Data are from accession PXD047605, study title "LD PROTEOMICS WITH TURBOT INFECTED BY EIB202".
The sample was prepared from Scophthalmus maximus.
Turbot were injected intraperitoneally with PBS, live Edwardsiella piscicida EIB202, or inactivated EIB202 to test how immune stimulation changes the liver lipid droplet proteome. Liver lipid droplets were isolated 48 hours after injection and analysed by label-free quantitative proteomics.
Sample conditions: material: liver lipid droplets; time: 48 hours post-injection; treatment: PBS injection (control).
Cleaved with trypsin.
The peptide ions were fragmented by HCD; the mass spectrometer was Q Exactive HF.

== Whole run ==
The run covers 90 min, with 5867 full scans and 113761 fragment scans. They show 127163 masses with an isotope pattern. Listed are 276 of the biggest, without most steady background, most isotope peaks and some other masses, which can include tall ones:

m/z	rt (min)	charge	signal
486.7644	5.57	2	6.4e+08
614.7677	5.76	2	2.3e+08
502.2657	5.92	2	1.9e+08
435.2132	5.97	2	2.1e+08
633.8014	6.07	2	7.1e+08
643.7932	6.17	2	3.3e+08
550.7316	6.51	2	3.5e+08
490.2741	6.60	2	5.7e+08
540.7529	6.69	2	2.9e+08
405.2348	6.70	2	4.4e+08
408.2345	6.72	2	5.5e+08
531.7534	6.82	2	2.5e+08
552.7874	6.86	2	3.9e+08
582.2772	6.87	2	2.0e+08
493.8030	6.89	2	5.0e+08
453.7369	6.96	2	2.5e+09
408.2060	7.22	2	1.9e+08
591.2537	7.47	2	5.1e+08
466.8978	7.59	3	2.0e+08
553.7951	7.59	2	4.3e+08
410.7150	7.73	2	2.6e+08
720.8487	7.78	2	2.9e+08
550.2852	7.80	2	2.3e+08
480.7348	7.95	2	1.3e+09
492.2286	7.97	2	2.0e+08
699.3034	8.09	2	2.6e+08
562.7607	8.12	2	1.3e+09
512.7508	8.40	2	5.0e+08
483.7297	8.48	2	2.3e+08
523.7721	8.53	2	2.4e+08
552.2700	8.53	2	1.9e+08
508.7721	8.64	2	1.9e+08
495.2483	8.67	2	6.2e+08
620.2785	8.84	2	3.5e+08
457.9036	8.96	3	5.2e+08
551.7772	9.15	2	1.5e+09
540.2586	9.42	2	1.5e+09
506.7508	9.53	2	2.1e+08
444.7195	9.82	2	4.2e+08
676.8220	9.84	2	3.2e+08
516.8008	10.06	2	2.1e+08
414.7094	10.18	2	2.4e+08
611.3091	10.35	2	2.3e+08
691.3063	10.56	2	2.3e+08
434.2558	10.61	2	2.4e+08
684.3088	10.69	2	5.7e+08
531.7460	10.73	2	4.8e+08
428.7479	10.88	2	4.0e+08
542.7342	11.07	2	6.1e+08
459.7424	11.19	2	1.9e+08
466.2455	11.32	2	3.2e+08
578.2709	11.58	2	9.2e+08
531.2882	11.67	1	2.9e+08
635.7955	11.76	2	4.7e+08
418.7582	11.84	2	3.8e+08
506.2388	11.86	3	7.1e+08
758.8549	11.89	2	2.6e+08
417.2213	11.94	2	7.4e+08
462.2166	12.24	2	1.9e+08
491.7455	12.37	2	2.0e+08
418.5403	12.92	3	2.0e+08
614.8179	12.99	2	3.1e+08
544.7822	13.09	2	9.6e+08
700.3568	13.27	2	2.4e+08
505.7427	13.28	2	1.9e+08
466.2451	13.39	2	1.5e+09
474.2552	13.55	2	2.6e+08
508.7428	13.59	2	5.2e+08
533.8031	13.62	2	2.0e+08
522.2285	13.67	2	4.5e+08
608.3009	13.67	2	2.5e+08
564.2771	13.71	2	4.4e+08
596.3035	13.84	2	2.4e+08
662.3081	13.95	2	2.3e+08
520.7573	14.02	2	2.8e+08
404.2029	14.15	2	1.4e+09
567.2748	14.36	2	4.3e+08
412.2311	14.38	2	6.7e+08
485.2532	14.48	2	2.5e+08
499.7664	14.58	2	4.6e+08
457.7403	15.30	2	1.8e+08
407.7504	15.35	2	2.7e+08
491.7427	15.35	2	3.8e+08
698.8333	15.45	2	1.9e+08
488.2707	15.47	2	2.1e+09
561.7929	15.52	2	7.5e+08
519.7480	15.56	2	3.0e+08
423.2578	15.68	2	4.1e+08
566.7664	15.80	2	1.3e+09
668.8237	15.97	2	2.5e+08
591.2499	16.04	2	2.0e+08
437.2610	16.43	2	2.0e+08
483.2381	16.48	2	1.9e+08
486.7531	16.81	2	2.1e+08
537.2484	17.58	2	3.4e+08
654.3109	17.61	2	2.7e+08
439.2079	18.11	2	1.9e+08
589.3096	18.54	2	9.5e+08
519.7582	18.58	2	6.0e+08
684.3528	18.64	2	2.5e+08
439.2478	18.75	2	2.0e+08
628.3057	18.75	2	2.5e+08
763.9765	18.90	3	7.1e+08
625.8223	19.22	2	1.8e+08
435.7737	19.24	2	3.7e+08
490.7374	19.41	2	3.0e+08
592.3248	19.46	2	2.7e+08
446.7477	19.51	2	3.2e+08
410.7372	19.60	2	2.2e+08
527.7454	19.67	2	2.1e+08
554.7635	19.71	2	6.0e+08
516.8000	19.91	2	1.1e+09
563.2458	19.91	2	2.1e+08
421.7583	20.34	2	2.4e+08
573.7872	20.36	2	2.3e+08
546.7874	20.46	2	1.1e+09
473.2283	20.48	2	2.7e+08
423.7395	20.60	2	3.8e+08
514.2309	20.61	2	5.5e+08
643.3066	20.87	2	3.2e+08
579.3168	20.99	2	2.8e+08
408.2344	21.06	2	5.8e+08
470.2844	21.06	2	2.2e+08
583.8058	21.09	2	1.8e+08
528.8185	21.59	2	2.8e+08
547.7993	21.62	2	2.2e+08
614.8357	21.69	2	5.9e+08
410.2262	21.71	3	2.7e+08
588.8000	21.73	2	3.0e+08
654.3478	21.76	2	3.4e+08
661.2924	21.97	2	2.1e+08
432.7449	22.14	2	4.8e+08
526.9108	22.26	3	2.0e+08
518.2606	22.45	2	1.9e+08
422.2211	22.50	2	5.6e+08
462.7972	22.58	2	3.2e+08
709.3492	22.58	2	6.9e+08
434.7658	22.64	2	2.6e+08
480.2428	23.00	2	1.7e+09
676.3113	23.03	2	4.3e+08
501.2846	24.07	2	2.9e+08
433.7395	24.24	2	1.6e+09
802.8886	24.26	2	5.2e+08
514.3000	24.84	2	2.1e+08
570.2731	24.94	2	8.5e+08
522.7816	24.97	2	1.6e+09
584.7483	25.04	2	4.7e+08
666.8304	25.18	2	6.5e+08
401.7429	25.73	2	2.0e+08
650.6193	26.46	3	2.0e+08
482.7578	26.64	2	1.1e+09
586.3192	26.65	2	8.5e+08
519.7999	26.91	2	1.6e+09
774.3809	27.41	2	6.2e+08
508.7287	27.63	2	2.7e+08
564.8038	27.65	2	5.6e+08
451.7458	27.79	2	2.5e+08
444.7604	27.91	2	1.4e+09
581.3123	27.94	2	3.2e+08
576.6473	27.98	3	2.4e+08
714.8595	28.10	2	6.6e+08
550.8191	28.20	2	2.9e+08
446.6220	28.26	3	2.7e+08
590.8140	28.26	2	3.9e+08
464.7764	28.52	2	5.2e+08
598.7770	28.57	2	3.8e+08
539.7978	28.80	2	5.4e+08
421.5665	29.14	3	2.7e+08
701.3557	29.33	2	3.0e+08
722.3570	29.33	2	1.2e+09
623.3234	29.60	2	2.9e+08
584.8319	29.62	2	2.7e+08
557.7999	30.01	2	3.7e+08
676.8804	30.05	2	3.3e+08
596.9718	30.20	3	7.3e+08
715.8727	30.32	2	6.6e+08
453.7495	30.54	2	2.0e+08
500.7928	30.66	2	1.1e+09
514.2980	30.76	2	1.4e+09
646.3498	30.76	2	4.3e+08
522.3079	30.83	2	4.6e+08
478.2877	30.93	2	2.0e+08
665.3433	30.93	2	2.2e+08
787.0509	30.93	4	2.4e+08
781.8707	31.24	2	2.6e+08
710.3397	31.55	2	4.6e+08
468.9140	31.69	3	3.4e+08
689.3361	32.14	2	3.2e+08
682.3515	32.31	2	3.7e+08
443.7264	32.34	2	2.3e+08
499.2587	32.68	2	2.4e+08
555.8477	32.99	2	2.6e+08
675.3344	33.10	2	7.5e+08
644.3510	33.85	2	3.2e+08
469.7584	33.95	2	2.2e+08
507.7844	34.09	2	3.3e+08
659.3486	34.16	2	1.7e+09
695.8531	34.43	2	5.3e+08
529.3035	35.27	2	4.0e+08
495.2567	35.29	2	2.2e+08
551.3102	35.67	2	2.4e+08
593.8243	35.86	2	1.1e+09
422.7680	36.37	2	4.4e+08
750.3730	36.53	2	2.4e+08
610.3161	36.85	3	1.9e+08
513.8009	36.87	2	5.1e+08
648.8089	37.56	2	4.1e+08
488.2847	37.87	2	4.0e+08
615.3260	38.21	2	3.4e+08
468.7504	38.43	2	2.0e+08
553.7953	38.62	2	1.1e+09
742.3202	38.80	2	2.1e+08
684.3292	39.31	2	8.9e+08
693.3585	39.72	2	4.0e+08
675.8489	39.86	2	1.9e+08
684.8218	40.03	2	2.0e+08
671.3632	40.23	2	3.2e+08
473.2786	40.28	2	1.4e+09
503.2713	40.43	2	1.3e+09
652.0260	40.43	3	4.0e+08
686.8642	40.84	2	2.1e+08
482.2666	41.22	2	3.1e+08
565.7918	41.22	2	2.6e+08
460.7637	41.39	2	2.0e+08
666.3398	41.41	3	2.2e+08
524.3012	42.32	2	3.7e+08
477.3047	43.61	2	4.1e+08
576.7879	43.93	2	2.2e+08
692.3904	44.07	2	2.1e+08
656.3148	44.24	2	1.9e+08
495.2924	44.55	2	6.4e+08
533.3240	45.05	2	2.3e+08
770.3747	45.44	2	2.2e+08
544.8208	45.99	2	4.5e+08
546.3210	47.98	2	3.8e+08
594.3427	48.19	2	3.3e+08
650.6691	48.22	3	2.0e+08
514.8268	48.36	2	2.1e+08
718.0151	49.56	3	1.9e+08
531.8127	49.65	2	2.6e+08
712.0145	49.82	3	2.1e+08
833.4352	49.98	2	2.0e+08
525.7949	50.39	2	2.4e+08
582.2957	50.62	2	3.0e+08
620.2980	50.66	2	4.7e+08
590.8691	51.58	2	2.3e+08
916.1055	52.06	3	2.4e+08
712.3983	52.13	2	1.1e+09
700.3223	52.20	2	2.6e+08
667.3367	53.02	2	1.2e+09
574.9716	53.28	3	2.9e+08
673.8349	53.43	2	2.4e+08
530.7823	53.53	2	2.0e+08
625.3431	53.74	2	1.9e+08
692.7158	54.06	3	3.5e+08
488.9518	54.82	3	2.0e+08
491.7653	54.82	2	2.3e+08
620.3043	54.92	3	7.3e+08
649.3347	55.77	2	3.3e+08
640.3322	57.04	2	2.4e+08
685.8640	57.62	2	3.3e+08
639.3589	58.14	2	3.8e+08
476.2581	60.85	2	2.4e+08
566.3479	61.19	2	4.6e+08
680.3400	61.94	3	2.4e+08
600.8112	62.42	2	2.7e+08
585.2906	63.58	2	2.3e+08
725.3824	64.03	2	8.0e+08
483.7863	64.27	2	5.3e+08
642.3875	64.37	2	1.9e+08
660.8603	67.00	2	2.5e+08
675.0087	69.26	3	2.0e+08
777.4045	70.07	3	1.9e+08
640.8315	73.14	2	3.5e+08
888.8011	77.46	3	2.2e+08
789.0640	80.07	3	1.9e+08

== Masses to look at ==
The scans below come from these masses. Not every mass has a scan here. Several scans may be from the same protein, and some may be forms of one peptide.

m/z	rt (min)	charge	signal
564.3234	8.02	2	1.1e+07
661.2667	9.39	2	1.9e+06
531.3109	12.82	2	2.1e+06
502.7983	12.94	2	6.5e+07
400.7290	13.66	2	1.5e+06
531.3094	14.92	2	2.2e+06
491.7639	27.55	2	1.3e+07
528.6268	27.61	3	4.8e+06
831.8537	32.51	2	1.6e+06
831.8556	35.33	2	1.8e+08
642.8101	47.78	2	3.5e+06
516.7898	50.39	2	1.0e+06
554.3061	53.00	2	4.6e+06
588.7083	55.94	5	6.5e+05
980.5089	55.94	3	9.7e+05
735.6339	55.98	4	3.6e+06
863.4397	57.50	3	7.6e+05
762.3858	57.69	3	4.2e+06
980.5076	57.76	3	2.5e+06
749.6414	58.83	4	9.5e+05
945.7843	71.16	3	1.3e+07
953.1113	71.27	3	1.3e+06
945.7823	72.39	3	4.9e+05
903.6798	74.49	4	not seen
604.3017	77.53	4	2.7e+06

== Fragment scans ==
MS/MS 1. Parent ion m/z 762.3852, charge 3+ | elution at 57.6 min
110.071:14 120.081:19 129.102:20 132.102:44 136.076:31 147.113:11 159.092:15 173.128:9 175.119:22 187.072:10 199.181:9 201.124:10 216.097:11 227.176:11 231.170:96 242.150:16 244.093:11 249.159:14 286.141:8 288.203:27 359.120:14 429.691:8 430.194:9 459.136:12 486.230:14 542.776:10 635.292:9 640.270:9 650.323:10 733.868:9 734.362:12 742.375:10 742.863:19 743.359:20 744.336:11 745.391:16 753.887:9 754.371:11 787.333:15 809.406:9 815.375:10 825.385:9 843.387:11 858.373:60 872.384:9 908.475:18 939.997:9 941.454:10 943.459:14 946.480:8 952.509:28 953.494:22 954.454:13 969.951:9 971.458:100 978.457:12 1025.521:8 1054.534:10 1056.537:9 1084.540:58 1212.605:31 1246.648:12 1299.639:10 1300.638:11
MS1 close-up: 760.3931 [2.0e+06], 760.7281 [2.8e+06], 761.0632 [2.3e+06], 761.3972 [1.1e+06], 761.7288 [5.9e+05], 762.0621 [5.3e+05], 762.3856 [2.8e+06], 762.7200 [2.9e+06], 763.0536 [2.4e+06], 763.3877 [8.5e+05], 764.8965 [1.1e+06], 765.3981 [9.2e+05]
Assigned peaks:
971.458 b9
231.170 y2
858.373 b8
1084.540 b10
132.102 y1
1212.605 b11
743.359 b14++ isotope
742.863 b14++
120.081 immonium F
242.150 LQ internal
787.333 b7
486.230 b9++
943.459 a9
110.071 immonium H
359.120 DGEG internal
978.457 b19++
227.176 LL internal
216.097 TN internal
244.093 GEG internal
1300.638 b12 isotope
1299.639 b12
542.776 b10++
650.323 b12++
187.072 GE internal
969.951 b19-NH3++
430.194 b8++ isotope
199.181 LL-CO internal
1025.521 y20-NH3++
286.141 GID internal
429.691 b8++
Best match: FAHTNSEALLQSQGIDGEGVVL
Est. probability: 90%

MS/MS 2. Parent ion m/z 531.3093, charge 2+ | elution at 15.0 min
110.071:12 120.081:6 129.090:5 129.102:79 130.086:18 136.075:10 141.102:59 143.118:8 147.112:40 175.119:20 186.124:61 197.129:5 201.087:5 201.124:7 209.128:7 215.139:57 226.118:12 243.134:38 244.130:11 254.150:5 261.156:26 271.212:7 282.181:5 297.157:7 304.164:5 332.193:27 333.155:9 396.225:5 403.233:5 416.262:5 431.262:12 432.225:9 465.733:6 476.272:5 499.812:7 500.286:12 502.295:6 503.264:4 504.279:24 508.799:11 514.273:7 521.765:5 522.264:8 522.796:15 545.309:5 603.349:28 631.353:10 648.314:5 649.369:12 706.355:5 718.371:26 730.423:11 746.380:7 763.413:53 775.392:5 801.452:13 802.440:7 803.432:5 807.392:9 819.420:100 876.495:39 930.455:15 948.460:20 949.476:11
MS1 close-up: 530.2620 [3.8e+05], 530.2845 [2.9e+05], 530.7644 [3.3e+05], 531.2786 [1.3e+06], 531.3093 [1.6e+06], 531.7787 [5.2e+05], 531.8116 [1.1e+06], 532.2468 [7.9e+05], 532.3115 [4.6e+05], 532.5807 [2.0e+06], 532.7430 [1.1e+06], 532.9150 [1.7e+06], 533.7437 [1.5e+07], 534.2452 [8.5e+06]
Assigned peaks:
129.102 y1-H2O
186.124 b1
763.413 y7
147.112 y1
876.495 y8
332.193 y3
261.156 y2
130.086 y1-NH3
522.796 precursor-NH3++
801.452 b7
649.369 y6
431.262 y4
730.423 b6
244.130 y2-NH3
631.353 b5
333.155 NFA internal
432.225 NFAV internal
271.212 a2
746.380 y7-NH3
502.295 y5
120.081 immonium F
282.181 b2-NH3
396.225 b3-NH3
Best match: [Carbamidomethyl]-KLNFAVANK
Est. probability: 70%
Close rivals: K[Carbamidomethyl]LNFAVANK (prob. 20%)

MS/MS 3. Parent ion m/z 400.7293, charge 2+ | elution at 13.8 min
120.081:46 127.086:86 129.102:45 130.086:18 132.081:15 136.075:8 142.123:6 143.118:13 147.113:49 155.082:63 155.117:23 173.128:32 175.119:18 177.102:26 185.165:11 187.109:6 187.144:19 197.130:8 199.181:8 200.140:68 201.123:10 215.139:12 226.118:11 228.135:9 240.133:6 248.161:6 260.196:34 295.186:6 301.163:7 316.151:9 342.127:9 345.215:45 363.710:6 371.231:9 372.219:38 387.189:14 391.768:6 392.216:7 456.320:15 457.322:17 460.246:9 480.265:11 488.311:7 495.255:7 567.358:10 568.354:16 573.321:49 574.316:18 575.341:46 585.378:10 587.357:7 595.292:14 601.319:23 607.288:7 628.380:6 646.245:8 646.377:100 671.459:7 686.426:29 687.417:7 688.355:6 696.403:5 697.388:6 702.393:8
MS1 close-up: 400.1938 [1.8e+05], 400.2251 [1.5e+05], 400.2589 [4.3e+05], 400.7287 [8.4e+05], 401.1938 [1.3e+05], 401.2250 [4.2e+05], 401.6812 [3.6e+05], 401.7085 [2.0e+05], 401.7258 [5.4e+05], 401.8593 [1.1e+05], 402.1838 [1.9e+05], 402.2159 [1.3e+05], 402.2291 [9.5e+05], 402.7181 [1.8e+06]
Assigned peaks:
646.377 y6
127.086 a2
155.082 b2
147.113 y1
575.341 y5
129.102 y1-H2O
372.219 y7++
260.196 y2
130.086 y1-NH3
387.189 ASVE internal
226.118 b3
371.231 y3-H2O
316.151 SVE internal
488.311 y4
392.216 precursor-NH3++
Best match: GPASVELK
Est. probability: 99%

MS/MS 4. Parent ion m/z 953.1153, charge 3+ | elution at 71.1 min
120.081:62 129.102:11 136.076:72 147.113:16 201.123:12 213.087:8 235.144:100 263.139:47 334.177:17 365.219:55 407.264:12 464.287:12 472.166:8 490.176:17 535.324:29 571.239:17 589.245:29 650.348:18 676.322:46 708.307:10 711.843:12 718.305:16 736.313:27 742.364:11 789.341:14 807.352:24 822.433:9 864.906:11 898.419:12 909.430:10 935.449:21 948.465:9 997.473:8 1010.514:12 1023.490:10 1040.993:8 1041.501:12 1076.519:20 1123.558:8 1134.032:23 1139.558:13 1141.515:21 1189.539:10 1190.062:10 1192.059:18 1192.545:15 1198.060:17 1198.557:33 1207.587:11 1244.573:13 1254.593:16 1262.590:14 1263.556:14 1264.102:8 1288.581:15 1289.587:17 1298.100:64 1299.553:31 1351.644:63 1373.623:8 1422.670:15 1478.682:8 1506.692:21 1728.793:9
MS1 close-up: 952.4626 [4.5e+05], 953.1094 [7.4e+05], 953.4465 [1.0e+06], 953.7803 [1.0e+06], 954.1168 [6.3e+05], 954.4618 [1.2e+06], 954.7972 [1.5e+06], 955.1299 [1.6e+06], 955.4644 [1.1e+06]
Assigned peaks: no assignments
Best match: unidentified

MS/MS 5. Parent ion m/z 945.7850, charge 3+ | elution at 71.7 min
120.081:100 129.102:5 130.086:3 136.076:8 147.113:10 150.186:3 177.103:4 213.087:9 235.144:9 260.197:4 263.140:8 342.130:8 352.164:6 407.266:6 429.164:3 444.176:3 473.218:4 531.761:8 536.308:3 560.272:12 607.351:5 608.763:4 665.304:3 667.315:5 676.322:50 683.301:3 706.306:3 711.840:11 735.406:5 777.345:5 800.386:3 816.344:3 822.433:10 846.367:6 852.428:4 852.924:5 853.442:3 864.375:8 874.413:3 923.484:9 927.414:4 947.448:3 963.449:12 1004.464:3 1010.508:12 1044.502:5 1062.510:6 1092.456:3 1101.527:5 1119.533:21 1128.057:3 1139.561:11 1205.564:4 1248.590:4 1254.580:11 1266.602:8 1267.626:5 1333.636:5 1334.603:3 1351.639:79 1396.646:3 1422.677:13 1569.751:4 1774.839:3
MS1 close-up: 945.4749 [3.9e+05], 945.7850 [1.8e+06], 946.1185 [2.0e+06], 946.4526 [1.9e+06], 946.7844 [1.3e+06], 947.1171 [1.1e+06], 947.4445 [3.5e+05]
Assigned peaks:
120.081 immonium F
1351.639 y12
676.322 y12++
1119.533 b11
1422.677 y13
1010.508 y9
963.449 b9
1254.580 y11
1139.561 y10
711.840 y13++
147.113 y1
822.433 y7
235.144 a2
923.484 y8
213.087 PD internal
136.076 immonium Y
1266.602 b12
342.130 PDE internal
864.375 b8
263.140 b2
407.266 y3
1062.510 b10
846.367 b8-H2O
352.164 GFF internal
667.315 y12-H2O++
607.351 y5
1101.527 b11-H2O
735.406 y6
129.102 y1-H2O
777.345 b7
1044.502 b10-H2O
1333.636 y12-H2O
1569.751 y14
260.197 y2
1248.590 b12-H2O
130.086 y1-NH3
536.308 y4
429.164 PDES internal
1396.646 b13-NH3
706.306 b6
1334.603 y12-NH3
444.176 AEQD internal
Best match: YVAEQDASVVGFFAPDESTSQAEFLK
Est. probability: 99%

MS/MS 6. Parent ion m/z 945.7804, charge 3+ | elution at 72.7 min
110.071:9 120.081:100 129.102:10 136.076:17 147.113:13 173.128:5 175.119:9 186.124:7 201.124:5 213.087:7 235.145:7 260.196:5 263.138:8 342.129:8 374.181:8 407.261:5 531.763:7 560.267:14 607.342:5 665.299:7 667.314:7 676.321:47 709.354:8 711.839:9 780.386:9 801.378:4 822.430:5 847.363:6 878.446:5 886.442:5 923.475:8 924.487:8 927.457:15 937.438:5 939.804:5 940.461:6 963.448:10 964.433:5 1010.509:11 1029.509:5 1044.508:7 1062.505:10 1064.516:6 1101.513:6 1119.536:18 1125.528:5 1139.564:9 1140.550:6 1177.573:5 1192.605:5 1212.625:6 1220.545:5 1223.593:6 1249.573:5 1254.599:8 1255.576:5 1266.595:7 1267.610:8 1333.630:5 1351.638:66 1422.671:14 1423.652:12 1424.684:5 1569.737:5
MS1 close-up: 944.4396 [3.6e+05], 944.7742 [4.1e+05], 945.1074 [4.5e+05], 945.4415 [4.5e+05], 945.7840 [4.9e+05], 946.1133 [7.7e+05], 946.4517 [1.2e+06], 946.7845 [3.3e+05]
The same precursor as scan 5. Shared peaks include scan 5's y9, y10, y11, y12, y12++, y13, y13++ and y14.
Assigned peaks:
120.081 immonium F
1351.638 y12
676.321 y12++
1119.536 b11
136.076 immonium Y
1422.671 y13
147.113 y1
1010.509 y9
129.102 y1-H2O
963.448 b9
1062.505 b10
711.839 y13++
1139.564 y10
924.487 y8 isotope
1254.599 y11
923.475 y8
263.138 b2
342.129 PDE internal
213.087 PD internal
1266.595 b12
667.314 y12-H2O++
235.145 a2
1044.508 b10-H2O
1101.513 b11-H2O
1249.573 b12-NH3
1569.737 y14
1333.630 y12-H2O
260.196 y2
607.342 y5
822.430 y7
407.261 y3
Best match: YVAEQDASVVGFFAPDESTSQAEFLK
Est. probability: 99%

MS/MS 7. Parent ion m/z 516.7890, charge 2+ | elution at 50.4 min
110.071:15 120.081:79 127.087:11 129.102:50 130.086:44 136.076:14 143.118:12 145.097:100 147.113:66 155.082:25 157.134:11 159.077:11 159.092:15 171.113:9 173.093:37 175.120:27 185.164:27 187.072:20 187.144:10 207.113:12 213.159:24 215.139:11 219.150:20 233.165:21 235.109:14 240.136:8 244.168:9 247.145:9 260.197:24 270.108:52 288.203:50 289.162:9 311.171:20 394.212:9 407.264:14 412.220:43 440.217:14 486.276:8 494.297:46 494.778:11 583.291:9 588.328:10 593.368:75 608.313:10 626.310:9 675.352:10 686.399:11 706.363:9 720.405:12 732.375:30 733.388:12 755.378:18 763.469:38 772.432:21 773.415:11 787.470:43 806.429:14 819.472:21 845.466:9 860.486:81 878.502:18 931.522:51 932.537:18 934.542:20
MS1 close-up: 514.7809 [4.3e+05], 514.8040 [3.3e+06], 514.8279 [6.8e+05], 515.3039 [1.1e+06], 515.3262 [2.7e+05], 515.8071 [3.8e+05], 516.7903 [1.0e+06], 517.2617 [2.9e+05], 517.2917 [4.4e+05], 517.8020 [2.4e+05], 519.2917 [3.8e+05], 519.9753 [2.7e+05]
Assigned peaks:
145.097 a2
860.486 y8
120.081 immonium F
593.368 y5
147.113 y1
270.108 b3
931.522 y9
129.102 y1-H2O
494.297 y4
130.086 y1-NH3
412.220 a5
763.469 y7
173.093 b2
185.164 IV-CO internal
155.082 b2-H2O
213.159 IV internal
260.197 y2
755.378 b8-H2O
407.264 y3
235.109 SF internal
440.217 b5
207.113 SF-CO internal
143.118 GI-CO internal
626.310 b7
171.113 GI internal
Best match: TAD[Dehydrated]GIVSFLK
Est. probability: 90%

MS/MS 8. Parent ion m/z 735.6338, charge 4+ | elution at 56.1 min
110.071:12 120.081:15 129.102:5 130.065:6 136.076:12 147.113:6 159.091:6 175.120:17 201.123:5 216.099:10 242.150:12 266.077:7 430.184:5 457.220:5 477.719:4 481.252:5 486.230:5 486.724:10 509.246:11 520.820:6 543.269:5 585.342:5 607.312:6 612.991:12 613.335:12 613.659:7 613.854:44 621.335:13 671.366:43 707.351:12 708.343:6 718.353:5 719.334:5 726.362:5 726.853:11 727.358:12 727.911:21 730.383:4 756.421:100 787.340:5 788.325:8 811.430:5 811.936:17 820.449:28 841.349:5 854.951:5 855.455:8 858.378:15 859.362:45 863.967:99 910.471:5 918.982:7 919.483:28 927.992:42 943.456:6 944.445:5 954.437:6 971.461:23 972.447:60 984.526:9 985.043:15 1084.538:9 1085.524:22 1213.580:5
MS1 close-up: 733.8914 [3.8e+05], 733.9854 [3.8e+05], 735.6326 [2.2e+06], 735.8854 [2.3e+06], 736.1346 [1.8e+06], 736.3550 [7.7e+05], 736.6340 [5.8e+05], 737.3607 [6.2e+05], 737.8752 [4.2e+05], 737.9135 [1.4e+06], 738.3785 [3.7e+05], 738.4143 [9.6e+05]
Assigned peaks:
756.421 y14++
863.967 y16++
972.447 b9
859.362 b8
613.854 y11++
671.366 y12++
927.992 y17++
820.449 y15++
919.483 y17-NH3++
1085.524 b10
727.911 y13++
811.936 y15-NH3++
175.120 y1
120.081 immonium F
110.071 immonium H
242.150 LQ internal
486.724 b9++
216.099 QS internal
984.526 y18++
788.325 b7
855.455 y16-NH3++
918.982 y17-H2O++
954.437 b9-H2O
520.820 y9++
854.951 y16-H2O++
944.445 a9
430.184 b8++
543.269 b10++
1213.580 b11
841.349 b8-H2O
811.430 y15-H2O++
585.342 y10++
457.220 b4
477.719 b9-H2O++
Best match: FAHTN[Deamidated]SEALLQSQGIDGEGVVLFRPPR
Est. probability: 85%

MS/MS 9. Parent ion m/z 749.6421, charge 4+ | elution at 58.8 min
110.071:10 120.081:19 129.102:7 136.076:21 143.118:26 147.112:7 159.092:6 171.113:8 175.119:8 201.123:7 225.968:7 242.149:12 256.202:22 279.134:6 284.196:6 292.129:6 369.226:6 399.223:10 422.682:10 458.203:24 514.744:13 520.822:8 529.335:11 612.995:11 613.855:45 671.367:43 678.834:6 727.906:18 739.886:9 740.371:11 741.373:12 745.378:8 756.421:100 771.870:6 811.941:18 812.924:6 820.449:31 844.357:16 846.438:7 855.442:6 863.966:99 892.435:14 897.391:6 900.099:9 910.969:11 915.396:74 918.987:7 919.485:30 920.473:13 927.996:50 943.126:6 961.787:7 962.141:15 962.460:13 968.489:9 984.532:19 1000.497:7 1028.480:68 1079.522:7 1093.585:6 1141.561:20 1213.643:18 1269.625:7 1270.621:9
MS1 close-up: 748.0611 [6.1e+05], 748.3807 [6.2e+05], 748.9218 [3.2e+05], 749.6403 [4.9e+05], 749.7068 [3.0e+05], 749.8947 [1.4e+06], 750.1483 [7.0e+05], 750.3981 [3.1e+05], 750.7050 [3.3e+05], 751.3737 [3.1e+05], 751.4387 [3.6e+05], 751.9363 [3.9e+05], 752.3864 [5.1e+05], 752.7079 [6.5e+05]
Assigned peaks:
756.421 y14++
863.966 y16++
915.396 b8
1028.480 b9
927.996 y17++
613.855 y11++
671.367 y12++
820.449 y15++
919.485 y17-NH3++
143.118 GI-CO internal
458.203 b8++
1141.561 b10
984.532 y18++
120.081 immonium F
811.941 y15-NH3++
727.906 y13++
844.357 b7
514.744 b9++
242.149 LQ internal
422.682 b7++
110.071 immonium H
1270.621 b11 isotope
171.113 GI internal
520.822 y9++
745.378 precursor-NH3++++
175.119 y1
918.987 y17-H2O++
1269.625 b11
369.226 y3
678.834 b12++
897.391 b8-H2O
Best match: FAH[Carbamidomethyl]TNSEALLQSQGIDGEGVVLFRPPR
Est. probability: 35%
Close rivals: [Carbamidomethyl]-FAHTNSEALLQSQGIDGEGVVLFRPPR (prob. 25%); FAHTNSE[Carbamidomethyl]ALLQSQGIDGEGVVLFRPPR (prob. 5%)

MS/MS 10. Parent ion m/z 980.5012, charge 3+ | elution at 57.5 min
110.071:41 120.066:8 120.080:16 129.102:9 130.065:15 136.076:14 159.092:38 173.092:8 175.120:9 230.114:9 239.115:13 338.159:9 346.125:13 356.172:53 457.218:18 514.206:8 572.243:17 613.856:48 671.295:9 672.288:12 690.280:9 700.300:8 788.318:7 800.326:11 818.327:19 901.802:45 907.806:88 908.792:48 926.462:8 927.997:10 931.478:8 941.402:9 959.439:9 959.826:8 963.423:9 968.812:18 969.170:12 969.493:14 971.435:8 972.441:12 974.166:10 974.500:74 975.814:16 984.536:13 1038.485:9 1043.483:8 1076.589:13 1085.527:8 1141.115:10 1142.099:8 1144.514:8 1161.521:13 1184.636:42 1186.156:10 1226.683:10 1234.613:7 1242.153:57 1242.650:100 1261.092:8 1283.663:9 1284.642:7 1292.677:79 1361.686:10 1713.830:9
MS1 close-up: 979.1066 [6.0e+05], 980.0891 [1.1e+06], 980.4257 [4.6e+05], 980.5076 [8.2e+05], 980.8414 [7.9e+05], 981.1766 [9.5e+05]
Same neutral mass as scan 8, in a different charge state. Shared peaks include that scan's b4, b7, b9, b10, y1, y11++, y17++ and y18++.
Assigned peaks:
1242.650 y23++ isotope
907.806 y25+++
1292.677 y24++
974.500 precursor-H2O+++
1242.153 y23++
356.172 b3
613.856 y11++
1184.636 y22++
110.071 immonium H
457.218 b4
572.243 b5
120.080 immonium F
1076.589 y20++
239.115 HT internal
984.536 y18++
972.441 b9
1226.683 y11
927.997 y17++
1141.115 y21++
175.120 y1
338.159 b3-H2O
1283.663 y24-H2O++
1713.830 b16
931.478 y26+++
1085.527 b10
788.318 b7
Best match: FAHTN[Deamidated]SEALLQSQGIDGEGVVLFRPPR
Est. probability: 90%

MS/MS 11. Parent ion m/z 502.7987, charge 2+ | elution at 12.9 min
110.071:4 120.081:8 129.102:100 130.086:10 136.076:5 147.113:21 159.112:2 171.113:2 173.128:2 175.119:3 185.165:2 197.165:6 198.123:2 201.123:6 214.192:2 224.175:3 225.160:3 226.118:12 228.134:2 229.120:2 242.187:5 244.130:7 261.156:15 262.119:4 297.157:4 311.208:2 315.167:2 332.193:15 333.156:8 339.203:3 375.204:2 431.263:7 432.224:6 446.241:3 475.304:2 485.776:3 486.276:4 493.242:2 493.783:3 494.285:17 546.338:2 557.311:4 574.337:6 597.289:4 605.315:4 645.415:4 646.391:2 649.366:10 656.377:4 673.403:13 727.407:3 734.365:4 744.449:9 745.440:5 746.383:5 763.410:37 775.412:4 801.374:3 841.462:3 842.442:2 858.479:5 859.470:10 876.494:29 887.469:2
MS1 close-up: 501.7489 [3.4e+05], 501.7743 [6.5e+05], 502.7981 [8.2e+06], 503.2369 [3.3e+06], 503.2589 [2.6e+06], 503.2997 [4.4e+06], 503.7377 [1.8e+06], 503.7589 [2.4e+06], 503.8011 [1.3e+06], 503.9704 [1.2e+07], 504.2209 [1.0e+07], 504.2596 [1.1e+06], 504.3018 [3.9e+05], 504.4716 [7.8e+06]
Assigned peaks:
129.102 y1-H2O
763.410 y7
876.494 y8
147.113 y1
494.285 precursor-NH3++
332.193 y3
261.156 y2
673.403 b6
130.086 y1-NH3
649.366 y6
859.470 y8-NH3
333.156 NFA internal
120.081 immonium F
431.263 y4
244.130 y2-NH3
574.337 b5
432.224 NFAV internal
242.187 b2
858.479 b8
746.383 y7-NH3
557.311 b5-NH3
656.377 b6-NH3
262.119 NF internal
486.276 b4-NH3
224.175 b2-H2O
841.462 b8-NH3
446.241 LNFA internal
727.407 b7-NH3
225.160 b2-NH3
339.203 b3-NH3
375.204 LNF internal
228.134 LN internal
546.338 a5
315.167 y3-NH3
171.113 AV internal
214.192 a2
Best match: KLNFAVANK
Est. probability: 99%

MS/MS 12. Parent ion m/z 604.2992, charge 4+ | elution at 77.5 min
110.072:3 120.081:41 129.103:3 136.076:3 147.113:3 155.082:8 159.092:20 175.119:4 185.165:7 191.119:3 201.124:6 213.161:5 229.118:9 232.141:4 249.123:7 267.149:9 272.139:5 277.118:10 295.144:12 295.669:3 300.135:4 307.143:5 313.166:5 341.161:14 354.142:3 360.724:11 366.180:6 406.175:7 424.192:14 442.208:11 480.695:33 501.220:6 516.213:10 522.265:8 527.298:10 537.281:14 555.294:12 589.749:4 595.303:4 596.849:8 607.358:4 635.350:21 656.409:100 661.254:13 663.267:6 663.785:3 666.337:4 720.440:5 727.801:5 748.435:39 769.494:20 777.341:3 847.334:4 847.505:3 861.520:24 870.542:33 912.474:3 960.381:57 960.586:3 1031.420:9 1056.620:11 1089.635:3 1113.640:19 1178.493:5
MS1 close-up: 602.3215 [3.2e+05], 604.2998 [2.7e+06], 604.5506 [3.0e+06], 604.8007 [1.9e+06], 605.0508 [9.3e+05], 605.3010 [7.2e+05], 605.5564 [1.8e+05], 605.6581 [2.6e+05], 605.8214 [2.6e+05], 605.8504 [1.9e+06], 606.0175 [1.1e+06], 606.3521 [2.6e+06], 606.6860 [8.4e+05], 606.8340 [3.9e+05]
Assigned peaks:
960.381 y7
120.081 immonium F
748.435 b7
480.695 y7++
861.520 b8
635.350 b6
159.092 immonium W
661.254 y5
295.144 FF internal
516.213 y8++
277.118 EF internal
267.149 FF-CO internal
1031.420 y8
229.118 DL internal
522.265 b5
249.123 EF-CO internal
185.165 LV-CO internal
501.220 y4
201.124 DL-CO internal
366.180 HDL internal
307.143 y2
213.161 LV internal
272.139 P[Oxidation]W-CO internal
1178.493 y9
720.440 a7
727.801 y11++
300.135 P[Oxidation]W internal
847.334 y6
589.749 y9++
607.358 a6
777.341 y12++
960.586 b9
129.103 y1-H2O
1089.635 b10
147.113 y1
110.072 immonium H
Best match: IGVHDLILVEFFAP[Oxidation]WC[Carbamidomethyl]GHC[Carbamidomethyl]K
Est. probability: 85%

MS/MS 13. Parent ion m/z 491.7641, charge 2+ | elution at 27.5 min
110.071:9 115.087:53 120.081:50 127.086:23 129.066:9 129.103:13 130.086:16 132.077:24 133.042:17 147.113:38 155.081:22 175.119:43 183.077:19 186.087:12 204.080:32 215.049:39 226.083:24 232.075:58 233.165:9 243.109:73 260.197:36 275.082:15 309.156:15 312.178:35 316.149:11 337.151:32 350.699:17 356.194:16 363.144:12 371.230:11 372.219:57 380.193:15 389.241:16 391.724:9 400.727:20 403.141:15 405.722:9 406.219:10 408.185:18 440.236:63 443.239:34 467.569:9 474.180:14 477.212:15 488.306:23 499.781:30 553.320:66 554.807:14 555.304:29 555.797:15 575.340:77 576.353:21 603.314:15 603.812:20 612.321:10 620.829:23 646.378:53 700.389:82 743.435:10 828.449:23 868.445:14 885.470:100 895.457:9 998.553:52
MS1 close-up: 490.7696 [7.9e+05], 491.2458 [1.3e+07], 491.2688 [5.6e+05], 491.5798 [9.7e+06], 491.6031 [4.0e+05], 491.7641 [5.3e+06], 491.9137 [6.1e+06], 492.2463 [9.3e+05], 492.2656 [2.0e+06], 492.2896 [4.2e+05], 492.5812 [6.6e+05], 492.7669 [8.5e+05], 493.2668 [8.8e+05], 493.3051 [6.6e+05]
Relative to scan 3, this peptide measures about 182.07 Da heavier. Recurring here: that scan's y1, y2, y4, y5, y6 and y7++. Moved by the same mass: that scan's b2 to 337.151 (b4 here), b3 to 408.185 (b5 here).
Assigned peaks:
575.340 y5
372.219 y7++
646.378 y6
147.113 y1
260.197 y2
337.151 b4
488.306 y4
155.081 a2
400.727 y8++
183.077 b2
408.185 b5
389.241 y3
130.086 y1-NH3
309.156 a4
380.193 a5
477.212 b6-H2O
129.103 y1-H2O
371.230 y3-H2O
316.149 SVE internal
743.435 y7
391.724 y8-H2O++
Best match: [Gln->pyro-Glu]-QAGPASVELK
Est. probability: 99%

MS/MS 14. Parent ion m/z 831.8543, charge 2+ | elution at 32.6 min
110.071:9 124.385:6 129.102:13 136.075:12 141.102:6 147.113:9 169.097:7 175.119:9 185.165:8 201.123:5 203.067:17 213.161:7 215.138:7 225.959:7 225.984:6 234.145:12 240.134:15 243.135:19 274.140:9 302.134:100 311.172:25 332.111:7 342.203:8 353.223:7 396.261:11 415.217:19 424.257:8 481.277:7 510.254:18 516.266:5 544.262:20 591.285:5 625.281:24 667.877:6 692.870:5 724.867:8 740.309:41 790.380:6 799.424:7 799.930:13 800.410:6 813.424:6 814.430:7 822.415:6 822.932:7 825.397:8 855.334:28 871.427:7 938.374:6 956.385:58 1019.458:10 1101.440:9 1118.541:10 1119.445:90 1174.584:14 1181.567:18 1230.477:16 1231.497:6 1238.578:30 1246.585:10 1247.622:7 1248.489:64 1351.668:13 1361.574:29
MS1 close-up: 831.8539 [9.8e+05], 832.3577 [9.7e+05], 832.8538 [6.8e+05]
Assigned peaks:
302.134 b3
1119.445 y9
1248.489 y10
956.385 y8
740.309 y6
1361.574 y11
855.334 y7
625.281 y5
544.262 b5
243.135 LE internal
415.217 b4
510.254 y4
203.067 b2
1230.477 y10-H2O
129.102 y1-H2O
136.075 immonium Y
234.145 y2
147.113 y1
1101.440 y9-H2O
274.140 a3
185.165 VL-CO internal
342.203 VLE internal
215.138 LE-CO internal
213.161 VL internal
332.111 TDD internal
938.374 y8-H2O
516.266 a5
Best match: SDVLEYTDDDFESK
Est. probability: 99%

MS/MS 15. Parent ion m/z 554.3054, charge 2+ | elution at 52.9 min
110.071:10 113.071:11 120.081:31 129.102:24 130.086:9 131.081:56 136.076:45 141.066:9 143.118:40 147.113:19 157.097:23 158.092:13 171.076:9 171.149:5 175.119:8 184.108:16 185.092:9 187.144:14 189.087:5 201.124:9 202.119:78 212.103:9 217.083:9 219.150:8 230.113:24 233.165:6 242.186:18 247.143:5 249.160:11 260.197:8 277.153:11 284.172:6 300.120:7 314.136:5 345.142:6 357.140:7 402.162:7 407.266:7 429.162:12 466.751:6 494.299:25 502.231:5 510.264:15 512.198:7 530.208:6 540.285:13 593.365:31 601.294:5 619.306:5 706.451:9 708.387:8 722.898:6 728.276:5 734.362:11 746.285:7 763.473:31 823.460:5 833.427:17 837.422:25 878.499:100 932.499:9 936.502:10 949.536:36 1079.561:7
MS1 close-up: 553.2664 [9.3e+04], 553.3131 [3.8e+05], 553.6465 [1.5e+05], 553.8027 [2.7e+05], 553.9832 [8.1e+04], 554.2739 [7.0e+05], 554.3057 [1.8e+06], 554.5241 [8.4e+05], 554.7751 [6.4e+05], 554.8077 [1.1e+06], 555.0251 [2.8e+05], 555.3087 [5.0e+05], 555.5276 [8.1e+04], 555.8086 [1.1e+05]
Relative to scan 7, this peptide measures about 75.03 Da heavier. The peaks in common include that scan's y1, y2, y3, y4, y5 and y7. Shifted by that mass: scan 7's b3 to 345.142.
Assigned peaks:
878.499 y8
202.119 a2
131.081 a1
949.536 y9
120.081 immonium F
763.473 y7
593.365 y5
494.299 y4
230.113 b2
129.102 y1-H2O
147.113 y1
242.186 y2-H2O
212.103 b2-H2O
706.451 y6
130.086 y1-NH3
260.197 y2
402.162 b4
407.266 y3
345.142 b3
Best match: [Carbamidomethyl]-TADGIVSFLK
Est. probability: 80%

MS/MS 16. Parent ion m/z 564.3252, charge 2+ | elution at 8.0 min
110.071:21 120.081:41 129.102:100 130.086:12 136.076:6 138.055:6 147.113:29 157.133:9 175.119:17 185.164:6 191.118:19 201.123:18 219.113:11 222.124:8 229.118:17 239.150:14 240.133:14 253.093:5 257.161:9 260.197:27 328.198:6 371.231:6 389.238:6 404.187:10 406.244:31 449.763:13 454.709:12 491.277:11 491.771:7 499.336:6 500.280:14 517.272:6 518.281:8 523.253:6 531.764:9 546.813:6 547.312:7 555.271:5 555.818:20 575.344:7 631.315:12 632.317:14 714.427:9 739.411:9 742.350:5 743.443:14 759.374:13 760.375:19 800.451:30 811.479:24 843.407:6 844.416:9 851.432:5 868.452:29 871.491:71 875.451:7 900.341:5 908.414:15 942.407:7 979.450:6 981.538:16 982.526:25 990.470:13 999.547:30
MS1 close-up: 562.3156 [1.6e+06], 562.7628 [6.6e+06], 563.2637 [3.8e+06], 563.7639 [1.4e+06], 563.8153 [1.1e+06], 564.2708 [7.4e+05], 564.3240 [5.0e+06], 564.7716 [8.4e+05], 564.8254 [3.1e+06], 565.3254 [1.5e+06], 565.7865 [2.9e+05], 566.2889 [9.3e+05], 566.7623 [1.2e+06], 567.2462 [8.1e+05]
Compared with scan 3, the neutral mass is about 327.19 Da heavier. Recurring here: scan 3's y1, y2 and y5.
Assigned peaks:
129.102 y1-H2O
871.491 y9
800.451 y8
999.547 y10
868.452 b9
147.113 y1
260.197 y2
982.526 y10-NH3
555.818 precursor-NH3++
201.123 VE-CO internal
229.118 VE internal
981.538 b10
239.150 b2-H2O
500.280 y10++
240.133 b2-NH3
130.086 y1-NH3
491.277 b10++
257.161 b2
739.411 b8
491.771 y10-NH3++
575.344 y5
389.238 y3
328.198 b3
371.231 y3-H2O
851.432 b9-NH3
Best match: KQAGPASVELK
Est. probability: 99%
Probably co-isolated: FAM[Oxidation]QNLNDR (2+), giving y1 175.119, b2 219.113, y3 404.187, y4 517.272, y5 631.315, y6 759.374

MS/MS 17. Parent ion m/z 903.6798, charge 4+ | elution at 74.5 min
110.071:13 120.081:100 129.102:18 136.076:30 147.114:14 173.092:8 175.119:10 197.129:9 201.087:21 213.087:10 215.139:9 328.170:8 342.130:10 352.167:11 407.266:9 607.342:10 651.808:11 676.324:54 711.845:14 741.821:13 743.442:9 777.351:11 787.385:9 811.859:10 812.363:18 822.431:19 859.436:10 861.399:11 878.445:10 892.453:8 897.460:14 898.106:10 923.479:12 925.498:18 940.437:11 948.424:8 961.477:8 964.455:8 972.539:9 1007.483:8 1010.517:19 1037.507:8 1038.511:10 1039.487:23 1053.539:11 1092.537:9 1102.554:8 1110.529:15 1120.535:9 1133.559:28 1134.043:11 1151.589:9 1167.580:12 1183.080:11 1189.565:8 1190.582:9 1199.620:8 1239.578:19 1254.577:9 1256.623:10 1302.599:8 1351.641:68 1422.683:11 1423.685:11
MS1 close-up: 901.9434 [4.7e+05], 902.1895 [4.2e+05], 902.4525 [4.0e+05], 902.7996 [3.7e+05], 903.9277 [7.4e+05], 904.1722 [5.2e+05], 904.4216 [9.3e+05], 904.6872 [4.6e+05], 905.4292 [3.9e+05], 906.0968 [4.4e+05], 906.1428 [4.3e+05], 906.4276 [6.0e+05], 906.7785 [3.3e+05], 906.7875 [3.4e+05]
Against scan 5, the neutral mass is about 776.36 Da heavier. The peaks in common include scan 5's y7, y8, y9, y11, y12, y12++, y13 and y13++. Moved by the same mass: scan 5's b2 to 1039.487 (b9 here).
Assigned peaks:
120.081 immonium F
1351.641 y12
676.324 y12++
136.076 immonium Y
1039.487 b9
201.087 b2
822.431 y7
1010.517 y9
812.363 b15-H2O++ isotope
129.102 y1-H2O
1110.529 b10
147.114 y1
711.845 y13++
741.821 b13++
923.479 y8
861.399 b16-H2O++
777.351 b7
1423.685 y13 isotope
352.167 GFF internal
1422.683 y13
342.130 PDE internal
811.859 b15-H2O++
213.087 PD internal
607.342 y5
1254.577 y11
407.266 y3
173.092 a2
948.424 b18++
Best match: AEADFDKYVAEQDASVVGFFAPDESTSQAEFLK
Est. probability: 90%

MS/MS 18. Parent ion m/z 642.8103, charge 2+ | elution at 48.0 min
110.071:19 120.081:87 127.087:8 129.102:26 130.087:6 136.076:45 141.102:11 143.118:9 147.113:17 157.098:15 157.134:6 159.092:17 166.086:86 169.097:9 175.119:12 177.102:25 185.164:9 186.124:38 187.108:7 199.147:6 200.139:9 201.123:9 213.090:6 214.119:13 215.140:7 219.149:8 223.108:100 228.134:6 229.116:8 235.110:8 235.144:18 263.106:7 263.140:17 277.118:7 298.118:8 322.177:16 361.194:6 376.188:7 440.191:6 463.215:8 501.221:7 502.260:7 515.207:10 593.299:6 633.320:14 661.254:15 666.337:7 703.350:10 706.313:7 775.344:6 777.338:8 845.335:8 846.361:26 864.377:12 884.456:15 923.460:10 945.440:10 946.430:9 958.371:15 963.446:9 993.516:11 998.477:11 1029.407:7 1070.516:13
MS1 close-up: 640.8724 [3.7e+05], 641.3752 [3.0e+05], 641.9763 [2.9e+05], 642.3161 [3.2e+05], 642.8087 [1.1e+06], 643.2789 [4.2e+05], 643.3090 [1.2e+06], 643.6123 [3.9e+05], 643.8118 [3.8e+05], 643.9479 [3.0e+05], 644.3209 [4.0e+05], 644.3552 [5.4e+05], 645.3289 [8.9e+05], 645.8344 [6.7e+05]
Relative to scan 5, the neutral mass is about 1550.73 Da lighter. Recurring here: that scan's b2, b6, b7, b8 and b9.
Assigned peaks:
223.108 y2
120.081 immonium F
166.086 y1
136.076 immonium Y
129.102 VG-CO internal
846.361 b8-H2O
235.144 a2
263.140 b2
322.177 y3
157.098 VG internal
864.377 b8
945.440 b9-H2O
169.097 SV-H2O internal
963.446 b9
946.430 b9-NH3
463.215 b4
777.338 b7
706.313 b6
187.108 SV internal
Best match: YVAEQDASVVGF
Est. probability: 99%

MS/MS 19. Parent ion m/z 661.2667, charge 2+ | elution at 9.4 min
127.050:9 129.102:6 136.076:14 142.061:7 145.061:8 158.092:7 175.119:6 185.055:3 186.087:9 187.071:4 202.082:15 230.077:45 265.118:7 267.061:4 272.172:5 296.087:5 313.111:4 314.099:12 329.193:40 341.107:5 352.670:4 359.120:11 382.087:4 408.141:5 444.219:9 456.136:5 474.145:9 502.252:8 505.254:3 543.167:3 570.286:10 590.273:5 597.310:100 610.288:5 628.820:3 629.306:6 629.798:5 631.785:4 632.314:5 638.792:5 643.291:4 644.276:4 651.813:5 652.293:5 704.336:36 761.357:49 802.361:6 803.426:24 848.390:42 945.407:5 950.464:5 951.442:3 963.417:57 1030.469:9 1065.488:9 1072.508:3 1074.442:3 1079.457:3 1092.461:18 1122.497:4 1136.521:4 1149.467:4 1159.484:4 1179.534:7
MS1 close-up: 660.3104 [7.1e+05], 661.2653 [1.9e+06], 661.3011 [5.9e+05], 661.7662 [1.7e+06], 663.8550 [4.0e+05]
Assigned peaks:
963.417 y9
761.357 y7
230.077 b2
848.390 y8
329.193 y3
704.336 y6
1092.461 y10
202.082 a2
136.076 immonium Y
359.120 b3
444.219 y4
474.145 b4
145.061 a1
158.092 y1-NH3
175.119 y1
456.136 b4-H2O
272.172 y2
341.107 b3-H2O
945.407 y9-H2O
187.071 GE internal
352.670 y6++
1074.442 y10-H2O
543.167 b5-H2O
Best match: [Carbamidomethyl]-DGEDSGPYDGPR
Est. probability: 45%
Close rivals: D[Carbamidomethyl]GEDSGPYDGPR (prob. 25%)

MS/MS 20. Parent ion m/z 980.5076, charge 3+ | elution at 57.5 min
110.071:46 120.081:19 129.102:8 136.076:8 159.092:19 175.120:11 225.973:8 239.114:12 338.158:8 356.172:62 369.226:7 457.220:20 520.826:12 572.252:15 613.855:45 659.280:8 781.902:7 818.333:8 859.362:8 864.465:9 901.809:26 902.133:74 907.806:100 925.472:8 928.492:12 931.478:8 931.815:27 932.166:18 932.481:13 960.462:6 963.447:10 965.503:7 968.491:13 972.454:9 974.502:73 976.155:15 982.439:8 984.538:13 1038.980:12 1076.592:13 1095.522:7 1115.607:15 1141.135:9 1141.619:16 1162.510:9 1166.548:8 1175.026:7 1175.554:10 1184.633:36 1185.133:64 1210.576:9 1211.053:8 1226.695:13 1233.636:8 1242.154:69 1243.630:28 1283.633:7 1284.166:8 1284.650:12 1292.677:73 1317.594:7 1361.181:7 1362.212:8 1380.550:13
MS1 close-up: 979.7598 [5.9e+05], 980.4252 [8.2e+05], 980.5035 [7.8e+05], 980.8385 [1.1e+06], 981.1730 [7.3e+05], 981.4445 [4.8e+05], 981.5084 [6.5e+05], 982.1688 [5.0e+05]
Same neutral mass as scan 8, at another charge. The peaks in common include that scan's b4, b8, b9, y1, y9++, y11++ and y18++.
Assigned peaks:
907.806 y25+++
1292.677 y24++
974.502 precursor-H2O+++
1242.154 y23++
1185.133 y22++ isotope
356.172 b3
110.071 immonium H
613.855 y11++
1184.633 y22++
457.220 b4
120.081 immonium F
572.252 b5
1226.695 y11
984.538 y18++
1076.592 y20++
239.114 HT internal
520.826 y9++
175.120 y1
972.454 b9
1141.135 y21++
1233.636 y23-NH3++
338.158 b3-H2O
859.362 b8
1284.166 y24-NH3++
659.280 b6
369.226 y3
Best match: FAHTN[Deamidated]SEALLQSQGIDGEGVVLFRPPR
Est. probability: 90%

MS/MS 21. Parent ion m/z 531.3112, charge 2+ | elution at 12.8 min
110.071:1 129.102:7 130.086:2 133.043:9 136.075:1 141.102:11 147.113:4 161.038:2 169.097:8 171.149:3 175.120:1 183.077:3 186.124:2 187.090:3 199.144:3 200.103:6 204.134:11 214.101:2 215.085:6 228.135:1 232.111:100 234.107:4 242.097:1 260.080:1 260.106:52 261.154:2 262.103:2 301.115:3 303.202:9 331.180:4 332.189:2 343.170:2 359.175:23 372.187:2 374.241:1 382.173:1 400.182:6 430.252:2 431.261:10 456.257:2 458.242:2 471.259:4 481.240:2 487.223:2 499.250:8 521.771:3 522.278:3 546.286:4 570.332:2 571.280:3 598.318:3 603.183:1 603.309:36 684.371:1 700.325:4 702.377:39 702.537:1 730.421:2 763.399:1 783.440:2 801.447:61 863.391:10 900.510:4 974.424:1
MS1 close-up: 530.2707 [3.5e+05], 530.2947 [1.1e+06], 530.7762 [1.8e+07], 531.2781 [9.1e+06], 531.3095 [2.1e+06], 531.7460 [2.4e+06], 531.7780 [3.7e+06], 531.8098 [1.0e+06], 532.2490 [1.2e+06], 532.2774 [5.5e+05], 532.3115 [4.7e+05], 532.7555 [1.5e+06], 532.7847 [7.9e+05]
Assigned peaks:
801.447 b7
431.261 y4
129.102 y1-H2O
147.113 y1
332.189 y3
186.124 b1
261.154 y2
783.440 b7-H2O
730.421 b6
130.086 y1-NH3
763.399 y7
Best match: [Carbamidomethyl]-KLNFAVANK
Est. probability: 40%
Close rivals: K[Carbamidomethyl]LNFAVANK (prob. 30%); FLIGLQWGK (prob. 10%)

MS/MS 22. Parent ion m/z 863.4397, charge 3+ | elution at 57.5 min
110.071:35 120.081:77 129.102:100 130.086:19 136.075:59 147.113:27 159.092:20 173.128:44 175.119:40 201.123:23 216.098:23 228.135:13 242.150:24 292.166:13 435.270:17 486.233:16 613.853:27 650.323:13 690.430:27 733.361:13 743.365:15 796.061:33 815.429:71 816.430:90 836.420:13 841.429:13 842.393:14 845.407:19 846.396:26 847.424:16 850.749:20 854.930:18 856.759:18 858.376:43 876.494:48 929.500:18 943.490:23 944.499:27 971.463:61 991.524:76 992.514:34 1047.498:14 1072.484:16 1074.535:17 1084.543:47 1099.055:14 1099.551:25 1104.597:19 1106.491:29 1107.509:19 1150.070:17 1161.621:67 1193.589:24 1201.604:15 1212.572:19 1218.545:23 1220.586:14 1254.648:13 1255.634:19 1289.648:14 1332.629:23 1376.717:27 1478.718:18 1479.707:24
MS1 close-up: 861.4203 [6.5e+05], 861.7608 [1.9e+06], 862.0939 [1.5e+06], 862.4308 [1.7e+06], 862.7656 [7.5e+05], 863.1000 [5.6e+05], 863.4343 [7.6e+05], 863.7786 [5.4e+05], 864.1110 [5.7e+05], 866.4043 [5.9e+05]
Relative to scan 1, the neutral mass is about 303.16 Da heavier. The peaks in common include that scan's b8, b9, b9++, b10 and b12++. Moved by the same mass: scan 1's y1 to 435.270 (y3 here).
Assigned peaks:
120.081 immonium F
991.524 y9
1161.621 y11
971.463 b9
876.494 y8
1084.543 b10
858.376 b8
175.119 y1
110.071 immonium H
690.430 y6
1376.717 y13
1104.597 y10
435.270 y3
486.233 b9++
650.323 b12++
Best match: FAHTNSEALLQSQGIDGEGVVLFR
Est. probability: 99%

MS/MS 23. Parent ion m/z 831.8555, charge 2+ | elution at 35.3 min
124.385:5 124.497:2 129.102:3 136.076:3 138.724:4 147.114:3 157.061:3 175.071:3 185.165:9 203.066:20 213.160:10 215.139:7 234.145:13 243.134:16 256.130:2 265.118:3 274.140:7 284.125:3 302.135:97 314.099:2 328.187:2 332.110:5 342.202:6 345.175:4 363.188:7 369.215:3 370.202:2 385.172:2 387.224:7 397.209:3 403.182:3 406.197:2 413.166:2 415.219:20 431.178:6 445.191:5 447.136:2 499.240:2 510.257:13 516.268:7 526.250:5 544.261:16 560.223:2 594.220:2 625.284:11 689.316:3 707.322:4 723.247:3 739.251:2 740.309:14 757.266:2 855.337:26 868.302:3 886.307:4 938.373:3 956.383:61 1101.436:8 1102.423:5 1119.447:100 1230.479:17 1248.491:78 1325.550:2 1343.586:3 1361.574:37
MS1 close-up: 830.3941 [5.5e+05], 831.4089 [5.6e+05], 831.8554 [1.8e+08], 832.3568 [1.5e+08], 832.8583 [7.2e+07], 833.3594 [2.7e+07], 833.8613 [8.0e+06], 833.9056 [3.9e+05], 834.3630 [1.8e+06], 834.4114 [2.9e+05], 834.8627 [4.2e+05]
The same precursor as scan 14, but 3 min later. The peaks in common include that scan's y4, y5, y6, y7, y8, y9, y10 and y11.
Assigned peaks:
1119.447 y9
302.135 b3
1248.491 y10
956.383 y8
1361.574 y11
855.337 y7
415.219 b4
203.066 b2
1230.479 y10-H2O
243.134 LE internal
544.261 b5
740.309 y6
234.145 y2
510.257 y4
625.284 y5
213.160 VL internal
185.165 VL-CO internal
1101.436 y9-H2O
274.140 a3
363.188 y3
387.224 a4
516.268 a5
215.139 LE-CO internal
342.202 VLE internal
526.250 b5-H2O
332.110 TDD internal
1102.423 y9-NH3
707.322 b6
345.175 y3-H2O
284.125 b3-H2O
397.209 b4-H2O
938.373 y8-H2O
147.114 y1
136.076 immonium Y
175.071 a2
265.118 YT internal
129.102 y1-H2O
689.316 b6-H2O
328.187 DVL internal
447.136 TDDD internal
406.197 LEY internal
560.223 y9++
314.099 TDD-H2O internal
Best match: SDVLEYTDDDFESK
Est. probability: 99%

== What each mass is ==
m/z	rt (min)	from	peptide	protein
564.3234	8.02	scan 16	KQAGPASVELK	pdia3
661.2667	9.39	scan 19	[Carbamidomethyl]-DGEDSGPYDGPR (only a guess)	pdia3, if the peptide is right
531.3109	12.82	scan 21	[Carbamidomethyl]-KLNFAVANK (only a guess)	a variant or close relative of pdia3, if the peptide is right
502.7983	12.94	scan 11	KLNFAVANK	a variant or close relative of pdia3
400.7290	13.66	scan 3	GPASVELK	pdia3
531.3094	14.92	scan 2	[Carbamidomethyl]-KLNFAVANK (site uncertain)	a variant or close relative of pdia3
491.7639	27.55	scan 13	[Gln->pyro-Glu]-QAGPASVELK	pdia3
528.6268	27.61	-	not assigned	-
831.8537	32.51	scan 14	SDVLEYTDDDFESK	pdia3
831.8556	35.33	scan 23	SDVLEYTDDDFESK	pdia3
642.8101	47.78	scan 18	YVAEQDASVVGF	pdia3
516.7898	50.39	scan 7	TAD[Dehydrated]GIVSFLK	pdia3
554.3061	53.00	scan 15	[Carbamidomethyl]-TADGIVSFLK (uncertain)	pdia3, if the peptide is right
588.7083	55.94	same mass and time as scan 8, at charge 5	FAHTN[Deamidated]SEALLQSQGIDGEGVVLFRPPR	pdia3
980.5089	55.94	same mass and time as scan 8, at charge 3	FAHTN[Deamidated]SEALLQSQGIDGEGVVLFRPPR	pdia3
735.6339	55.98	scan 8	FAHTN[Deamidated]SEALLQSQGIDGEGVVLFRPPR	pdia3
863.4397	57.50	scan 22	FAHTNSEALLQSQGIDGEGVVLFR	pdia3
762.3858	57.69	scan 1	FAHTNSEALLQSQGIDGEGVVL	pdia3
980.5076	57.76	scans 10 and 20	FAHTN[Deamidated]SEALLQSQGIDGEGVVLFRPPR	pdia3
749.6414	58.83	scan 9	FAH[Carbamidomethyl]TNSEALLQSQGIDGEGVVLFRPPR (only a guess)	pdia3, if the peptide is right
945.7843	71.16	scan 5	YVAEQDASVVGFFAPDESTSQAEFLK	pdia3
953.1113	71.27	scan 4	not assigned	-
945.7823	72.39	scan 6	YVAEQDASVVGFFAPDESTSQAEFLK	pdia3
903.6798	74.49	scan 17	AEADFDKYVAEQDASVVGFFAPDESTSQAEFLK	pdia3
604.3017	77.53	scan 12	IGVHDLILVEFFAP[Oxidation]WC[Carbamidomethyl]GHC[Carbamidomethyl]K	pdia3

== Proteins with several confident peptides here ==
- Scans 1, 2, 3, 5, 6, 7, 8, 10, 11, 12, 13, 14, 16, 17, 18, 20, 22 and 23: 13 peptides of Protein disulfide-isomerase (pdia3, A0A8D3C3A5) or of its close relatives. Scans 9, 15, 19 and 21 may belong here too.